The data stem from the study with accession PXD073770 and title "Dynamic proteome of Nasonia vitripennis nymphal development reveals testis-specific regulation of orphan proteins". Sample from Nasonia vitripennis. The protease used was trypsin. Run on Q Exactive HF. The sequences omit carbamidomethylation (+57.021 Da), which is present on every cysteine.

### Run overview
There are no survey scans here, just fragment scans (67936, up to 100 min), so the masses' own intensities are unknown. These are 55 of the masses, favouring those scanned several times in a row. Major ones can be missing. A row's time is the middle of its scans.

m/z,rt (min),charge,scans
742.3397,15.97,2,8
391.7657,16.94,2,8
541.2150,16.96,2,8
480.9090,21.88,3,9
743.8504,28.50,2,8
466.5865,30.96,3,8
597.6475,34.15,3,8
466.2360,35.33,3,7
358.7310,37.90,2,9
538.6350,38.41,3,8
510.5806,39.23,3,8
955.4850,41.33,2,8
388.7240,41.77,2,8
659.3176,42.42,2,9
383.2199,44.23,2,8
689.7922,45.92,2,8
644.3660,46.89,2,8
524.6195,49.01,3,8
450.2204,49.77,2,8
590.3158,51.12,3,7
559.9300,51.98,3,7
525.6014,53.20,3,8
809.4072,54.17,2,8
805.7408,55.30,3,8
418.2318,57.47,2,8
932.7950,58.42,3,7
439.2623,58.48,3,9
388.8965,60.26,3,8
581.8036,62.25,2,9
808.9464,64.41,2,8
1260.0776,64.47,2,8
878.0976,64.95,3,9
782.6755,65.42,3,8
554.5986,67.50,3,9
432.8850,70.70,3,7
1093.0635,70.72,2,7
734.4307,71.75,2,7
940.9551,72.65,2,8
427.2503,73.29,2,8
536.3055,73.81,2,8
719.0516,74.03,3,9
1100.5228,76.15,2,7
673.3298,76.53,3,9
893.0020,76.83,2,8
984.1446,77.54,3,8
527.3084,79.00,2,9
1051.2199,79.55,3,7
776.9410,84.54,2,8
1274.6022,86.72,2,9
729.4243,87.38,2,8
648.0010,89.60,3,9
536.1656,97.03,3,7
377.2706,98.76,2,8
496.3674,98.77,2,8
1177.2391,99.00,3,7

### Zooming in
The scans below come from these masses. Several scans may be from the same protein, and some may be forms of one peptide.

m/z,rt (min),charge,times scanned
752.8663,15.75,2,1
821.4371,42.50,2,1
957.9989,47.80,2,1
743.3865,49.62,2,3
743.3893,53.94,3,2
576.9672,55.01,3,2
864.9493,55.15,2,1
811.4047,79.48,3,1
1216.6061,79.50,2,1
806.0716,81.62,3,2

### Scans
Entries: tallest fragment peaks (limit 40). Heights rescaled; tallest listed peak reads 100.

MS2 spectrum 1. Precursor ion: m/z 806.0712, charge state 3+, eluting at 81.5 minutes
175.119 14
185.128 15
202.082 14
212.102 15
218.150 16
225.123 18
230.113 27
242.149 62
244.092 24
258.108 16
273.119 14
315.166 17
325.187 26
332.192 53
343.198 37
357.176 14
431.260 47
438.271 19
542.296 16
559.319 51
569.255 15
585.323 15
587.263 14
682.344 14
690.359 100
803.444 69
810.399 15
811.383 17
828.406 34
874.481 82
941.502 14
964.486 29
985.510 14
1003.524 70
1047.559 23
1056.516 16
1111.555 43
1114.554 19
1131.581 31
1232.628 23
Proposed peptide: IQTIENELDQTQEALMQVNAK
Confidence: very strong
Peak assignments:
185.128: internal AL
212.102: internal QT-H2O
218.150: y2
225.123: b2-NH3
230.113: internal QT
242.149: b2
244.092: internal EN
258.108: internal QE
315.166: y3-NH3
325.187: b3-H2O
332.192: y3
343.198: b3
357.176: internal IEN
431.260: y4
438.271: b4-H2O
542.296: y5-NH3
559.319: y5
585.323: b5
682.344: b6-NH3
690.359: y6
803.444: y7
810.399: b7-H2O
811.383: b7-NH3
828.406: b7
874.481: y8
985.510: y9-H2O
1003.524: y9
1056.516: b9
1114.554: y10-NH3
1131.581: y10
1232.628: y11

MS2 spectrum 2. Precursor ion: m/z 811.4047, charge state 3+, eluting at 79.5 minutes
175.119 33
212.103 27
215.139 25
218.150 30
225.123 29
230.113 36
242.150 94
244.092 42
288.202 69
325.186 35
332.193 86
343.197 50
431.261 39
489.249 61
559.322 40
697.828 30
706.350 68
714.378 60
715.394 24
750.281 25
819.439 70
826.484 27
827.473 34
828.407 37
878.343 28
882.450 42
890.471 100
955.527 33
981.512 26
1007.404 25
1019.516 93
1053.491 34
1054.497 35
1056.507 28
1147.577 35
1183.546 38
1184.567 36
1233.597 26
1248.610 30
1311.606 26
Against scan 1, this peptide measures about 16.00 Da heavier. Shared peaks include that scan's b2, b3, b7, b9, y2, y3, y4 and y5. Moved by the same mass: that scan's y6 to 706.350, y7 to 819.439, y8 to 890.471, y9 to 1019.516, y10 to 1147.577.
Proposed peptide: IQTIENELDQTQEALM[Oxidation]QVNAK
Confidence: very strong
Peak assignments:
212.103: internal QT-H2O
215.139: internal TI
218.150: y2
225.123: b2-NH3
230.113: internal QT
242.150: b2
244.092: internal EN
325.186: b3-H2O
332.193: y3
343.197: b3
431.261: y4
559.322: y5
706.350: y6
819.439: y7
828.407: b7
890.471: y8
1019.516: y9
1056.507: b9
1147.577: y10
1184.567: b10
1248.610: y11

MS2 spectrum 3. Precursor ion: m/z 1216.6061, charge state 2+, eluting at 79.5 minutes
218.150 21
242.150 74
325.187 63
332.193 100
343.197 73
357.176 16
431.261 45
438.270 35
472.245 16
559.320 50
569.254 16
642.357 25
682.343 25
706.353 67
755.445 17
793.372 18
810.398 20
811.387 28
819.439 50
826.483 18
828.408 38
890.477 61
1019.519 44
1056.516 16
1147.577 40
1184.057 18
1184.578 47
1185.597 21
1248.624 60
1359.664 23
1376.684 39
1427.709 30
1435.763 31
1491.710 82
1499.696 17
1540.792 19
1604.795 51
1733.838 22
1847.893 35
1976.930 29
The same neutral mass as scan 2, at another charge and at about the same time. The peaks in common include that scan's y4, y5, y6, y7, y8, y9, y10 and y11.
Proposed peptide: IQTIENELDQTQEALM[Oxidation]QVNAK
Confidence: very strong
Peak assignments:
218.150: y2
242.150: b2
325.187: b3-H2O
332.193: y3
343.197: b3
357.176: internal IEN
431.261: y4
438.270: b4-H2O
559.320: y5
642.357: y6-CH4SO
682.343: b6-NH3
706.353: y6
755.445: y7-CH4SO
810.398: b7-H2O
811.387: b7-NH3
819.439: y7
826.483: y8-CH4SO
828.408: b7
890.477: y8
1019.519: y9
1056.516: b9
1147.577: y10
1184.578: b10
1248.624: y11
1359.664: y12-NH3
1376.684: y12
1427.709: y13-CH4SO
1491.710: y13
1540.792: y14-CH4SO
1604.795: y14
1733.838: y15
1847.893: y16
1976.930: y17

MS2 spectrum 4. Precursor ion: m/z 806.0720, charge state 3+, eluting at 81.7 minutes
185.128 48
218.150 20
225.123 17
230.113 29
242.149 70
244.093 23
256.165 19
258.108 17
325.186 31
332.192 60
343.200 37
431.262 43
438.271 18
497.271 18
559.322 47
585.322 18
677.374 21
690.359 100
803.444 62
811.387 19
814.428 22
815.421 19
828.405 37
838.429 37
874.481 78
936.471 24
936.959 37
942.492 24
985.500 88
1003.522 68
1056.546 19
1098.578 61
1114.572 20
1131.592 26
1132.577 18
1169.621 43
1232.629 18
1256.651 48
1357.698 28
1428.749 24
The same precursor as scan 1 and at about the same time. The peaks in common include scan 1's y3, y4, y5, y6, y7, y8, y9 and y11.
Proposed peptide: IQTIENELDQTQEALMQVNAK
Confidence: very strong
Peak assignments:
185.128: internal AL
218.150: y2
225.123: b2-NH3
230.113: internal QT
242.149: b2
244.093: internal EN
258.108: internal QE
325.186: b3-H2O
332.192: y3
343.200: b3
431.262: y4
438.271: b4-H2O
559.322: y5
585.322: b5
690.359: y6
803.444: y7
811.387: b7-NH3
828.405: b7
874.481: y8
1003.522: y9
1232.629: y11

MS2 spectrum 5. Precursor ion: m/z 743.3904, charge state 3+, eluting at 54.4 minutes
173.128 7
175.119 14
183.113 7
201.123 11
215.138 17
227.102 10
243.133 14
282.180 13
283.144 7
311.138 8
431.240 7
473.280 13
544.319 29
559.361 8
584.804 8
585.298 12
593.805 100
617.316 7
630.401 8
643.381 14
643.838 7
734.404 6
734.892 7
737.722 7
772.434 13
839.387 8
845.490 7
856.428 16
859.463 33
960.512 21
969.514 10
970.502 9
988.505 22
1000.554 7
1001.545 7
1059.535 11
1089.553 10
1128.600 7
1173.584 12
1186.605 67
Proposed peptide: LEEKDKALQNAESEVAALNR
Confidence: very strong
Peak assignments:
175.119: y1
215.138: a2
243.133: b2
473.280: y4
544.319: y5
643.381: y6
772.434: y7
856.428: y16-NH3 2+
859.463: y8
970.502: b18 2+
988.505: y9
1059.535: y10
1173.584: y11

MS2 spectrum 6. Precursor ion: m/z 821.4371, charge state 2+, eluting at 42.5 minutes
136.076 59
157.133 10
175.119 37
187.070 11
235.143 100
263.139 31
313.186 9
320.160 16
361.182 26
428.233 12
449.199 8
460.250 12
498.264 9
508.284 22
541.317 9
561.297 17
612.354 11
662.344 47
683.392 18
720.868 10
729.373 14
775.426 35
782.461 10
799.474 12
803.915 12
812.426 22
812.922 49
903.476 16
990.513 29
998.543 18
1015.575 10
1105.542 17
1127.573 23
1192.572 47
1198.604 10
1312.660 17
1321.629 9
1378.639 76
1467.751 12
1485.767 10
Proposed peptide: ALQNAESEVAALNRR
Confidence: strong
Peak assignments:
157.133: a2
175.119: y1
313.186: b3
428.233: y3-NH3
498.264: b5
508.284: y9 2+
541.317: y4-NH3
612.354: y5-NH3
683.392: y6-NH3
720.868: y13-NH3 2+
729.373: y13 2+
782.461: y7-NH3
812.426: precursor-H2O 2+
812.922: precursor-NH3 2+
998.543: y9-NH3
1127.573: y10-NH3
1198.604: y11-NH3
1312.660: y12-NH3
1467.751: b14
Another precursor seems to contribute: YVGESDSQITTVADR [z=2] - b2 263.139, b3 320.160, y3 361.182, b4 449.199, y4 460.250, y5 561.297, y6 662.344, y7 775.426, y9 990.513, y10 1105.542, y11 1192.572, y13 1378.639

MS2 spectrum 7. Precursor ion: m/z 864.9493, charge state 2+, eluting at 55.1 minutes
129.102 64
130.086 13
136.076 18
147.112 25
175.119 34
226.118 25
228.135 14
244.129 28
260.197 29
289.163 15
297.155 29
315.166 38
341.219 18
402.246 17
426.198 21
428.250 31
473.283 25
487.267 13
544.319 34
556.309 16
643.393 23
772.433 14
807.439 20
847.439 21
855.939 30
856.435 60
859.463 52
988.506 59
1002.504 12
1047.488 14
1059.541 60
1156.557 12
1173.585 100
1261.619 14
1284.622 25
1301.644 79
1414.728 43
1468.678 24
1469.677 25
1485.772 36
Compared with scan 5, the neutral mass is about 499.27 Da lighter. The peaks in common include that scan's y4, y5, y6, y7, y8, y9, y10 and y11.
Proposed peptide: DKALQNAESEVAALNR
Confidence: very strong
Peak assignments:
175.119: y1
226.118: b2-H2O
228.135: internal LN
244.129: b2
289.163: y2
297.155: b3-H2O
315.166: b3
402.246: y3
428.250: b4
473.283: y4
544.319: y5
556.309: b5
643.393: y6
772.433: y7
807.439: y15 2+
855.939: precursor-H2O 2+
856.435: precursor-NH3 2+
859.463: y8
988.506: y9
1059.541: y10
1156.557: y11-NH3
1173.585: y11
1284.622: y12-NH3
1301.644: y12
1414.728: y13
1485.772: y14

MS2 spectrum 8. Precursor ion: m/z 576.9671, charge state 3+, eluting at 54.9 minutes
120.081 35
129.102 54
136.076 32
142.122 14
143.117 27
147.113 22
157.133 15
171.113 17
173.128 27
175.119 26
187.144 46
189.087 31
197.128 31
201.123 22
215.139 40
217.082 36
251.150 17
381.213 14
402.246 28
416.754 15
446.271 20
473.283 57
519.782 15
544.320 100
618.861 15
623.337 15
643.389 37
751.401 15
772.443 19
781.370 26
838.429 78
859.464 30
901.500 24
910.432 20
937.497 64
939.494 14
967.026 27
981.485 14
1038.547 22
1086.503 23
Same neutral mass as scan 7, in a different charge state and at about the same time. Recurring here: scan 7's y1, y3, y4, y5, y6 and y8.
Proposed peptide: DKALQNAESEVAALNR
Confidence: strong
Peak assignments:
175.119: y1
402.246: y3
473.283: y4
544.320: y5
643.389: y6
859.464: y8
1086.503: b10

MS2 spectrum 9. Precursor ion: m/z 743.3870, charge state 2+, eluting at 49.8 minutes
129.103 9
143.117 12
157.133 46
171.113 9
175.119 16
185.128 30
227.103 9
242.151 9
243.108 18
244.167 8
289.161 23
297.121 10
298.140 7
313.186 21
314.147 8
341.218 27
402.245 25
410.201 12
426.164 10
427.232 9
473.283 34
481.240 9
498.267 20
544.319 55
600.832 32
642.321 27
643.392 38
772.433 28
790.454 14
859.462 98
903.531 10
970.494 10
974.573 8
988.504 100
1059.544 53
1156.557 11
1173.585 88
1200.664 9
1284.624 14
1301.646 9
Relative to scan 6, this peptide measures about 156.10 Da lighter. Shared peaks include that scan's b3, b5 and y1.
Proposed peptide: ALQNAESEVAALNR
Confidence: very strong
Peak assignments:
157.133: a2
175.119: y1
185.128: b2
242.151: internal LQ
243.108: internal QN
289.161: y2
313.186: b3
314.147: internal QNA
402.245: y3
410.201: b4-NH3
427.232: b4
473.283: y4
481.240: b5-NH3
498.267: b5
544.319: y5
642.321: y12-H2O 2+
643.392: y6
772.433: y7
859.462: y8
970.494: y9-H2O
988.504: y9
1059.544: y10
1156.557: y11-NH3
1173.585: y11
1284.624: y12-NH3
1301.646: y12
Another precursor seems to contribute: GLDPEALTGKYPPK [z=2] - b2 171.113, y2 244.167, y3 341.218, y8 903.531, y9 974.573, y11 1200.664

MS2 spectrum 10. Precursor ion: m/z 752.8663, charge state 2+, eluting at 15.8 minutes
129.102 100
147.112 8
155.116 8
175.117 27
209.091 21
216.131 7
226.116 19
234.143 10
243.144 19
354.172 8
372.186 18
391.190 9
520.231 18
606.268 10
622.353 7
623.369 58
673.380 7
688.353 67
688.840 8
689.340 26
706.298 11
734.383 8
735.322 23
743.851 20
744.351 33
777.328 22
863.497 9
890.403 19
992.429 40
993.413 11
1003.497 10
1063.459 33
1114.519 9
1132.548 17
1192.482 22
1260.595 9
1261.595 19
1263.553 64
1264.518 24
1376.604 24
Proposed peptide: KLAEASQAADESER
Confidence: very strong
Peak assignments:
175.117: y1
391.190: y3
520.231: y4
706.298: y6
743.851: precursor-H2O 2+
744.351: precursor-NH3 2+
777.328: y7
992.429: y9
1063.459: y10
1114.519: b11
1192.482: y11
1263.553: y12
1376.604: y13

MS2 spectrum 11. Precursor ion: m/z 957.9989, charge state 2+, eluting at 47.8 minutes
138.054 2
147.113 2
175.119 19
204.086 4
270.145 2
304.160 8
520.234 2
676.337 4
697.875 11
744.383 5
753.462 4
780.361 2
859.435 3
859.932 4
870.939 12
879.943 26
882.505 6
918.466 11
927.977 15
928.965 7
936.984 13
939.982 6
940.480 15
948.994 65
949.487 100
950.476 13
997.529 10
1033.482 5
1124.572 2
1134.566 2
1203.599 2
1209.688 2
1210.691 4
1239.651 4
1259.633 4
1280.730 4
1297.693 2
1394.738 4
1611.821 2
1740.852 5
Proposed peptide: RIQLLEEDLERSEER
Confidence: very strong
Peak assignments:
175.119: y1
304.160: y2
520.234: y4
676.337: y5
753.462: b6
870.939: b14 2+
879.943: y14 2+
882.505: b7
918.466: y7
948.994: precursor-H2O 2+
949.487: precursor-NH3 2+
997.529: b8
1033.482: y8
1239.651: b10
1611.821: b13
1740.852: b14

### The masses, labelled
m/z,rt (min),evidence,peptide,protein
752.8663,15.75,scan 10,KLAEASQAADESER,Tropomyosin (A0A7M7QTT8)
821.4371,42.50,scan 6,ALQNAESEVAALNRR,Tropomyosin (A0A7M7QTT8)
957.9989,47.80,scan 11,RIQLLEEDLERSEER,Tropomyosin (A0A7M7QTT8)
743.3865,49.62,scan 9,ALQNAESEVAALNR,Tropomyosin (A0A7M7QTT8)
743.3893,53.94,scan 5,LEEKDKALQNAESEVAALNR,Tropomyosin (A0A7M7QTT8)
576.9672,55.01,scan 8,DKALQNAESEVAALNR,Tropomyosin (A0A7M7QTT8)
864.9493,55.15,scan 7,DKALQNAESEVAALNR,Tropomyosin (A0A7M7QTT8)
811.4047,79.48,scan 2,IQTIENELDQTQEALM[Oxidation]QVNAK,Tropomyosin (A0A7M7QTT8)
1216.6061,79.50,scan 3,IQTIENELDQTQEALM[Oxidation]QVNAK,Tropomyosin (A0A7M7QTT8)
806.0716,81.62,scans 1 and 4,IQTIENELDQTQEALMQVNAK,Tropomyosin (A0A7M7QTT8)

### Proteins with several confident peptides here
- Scans 1, 2, 3, 4, 5, 6, 7, 8, 9, 10 and 11: 7 peptides of Tropomyosin (A0A7M7QTT8). These scans cover residues 50-105 and 112-125 of its 283 residues.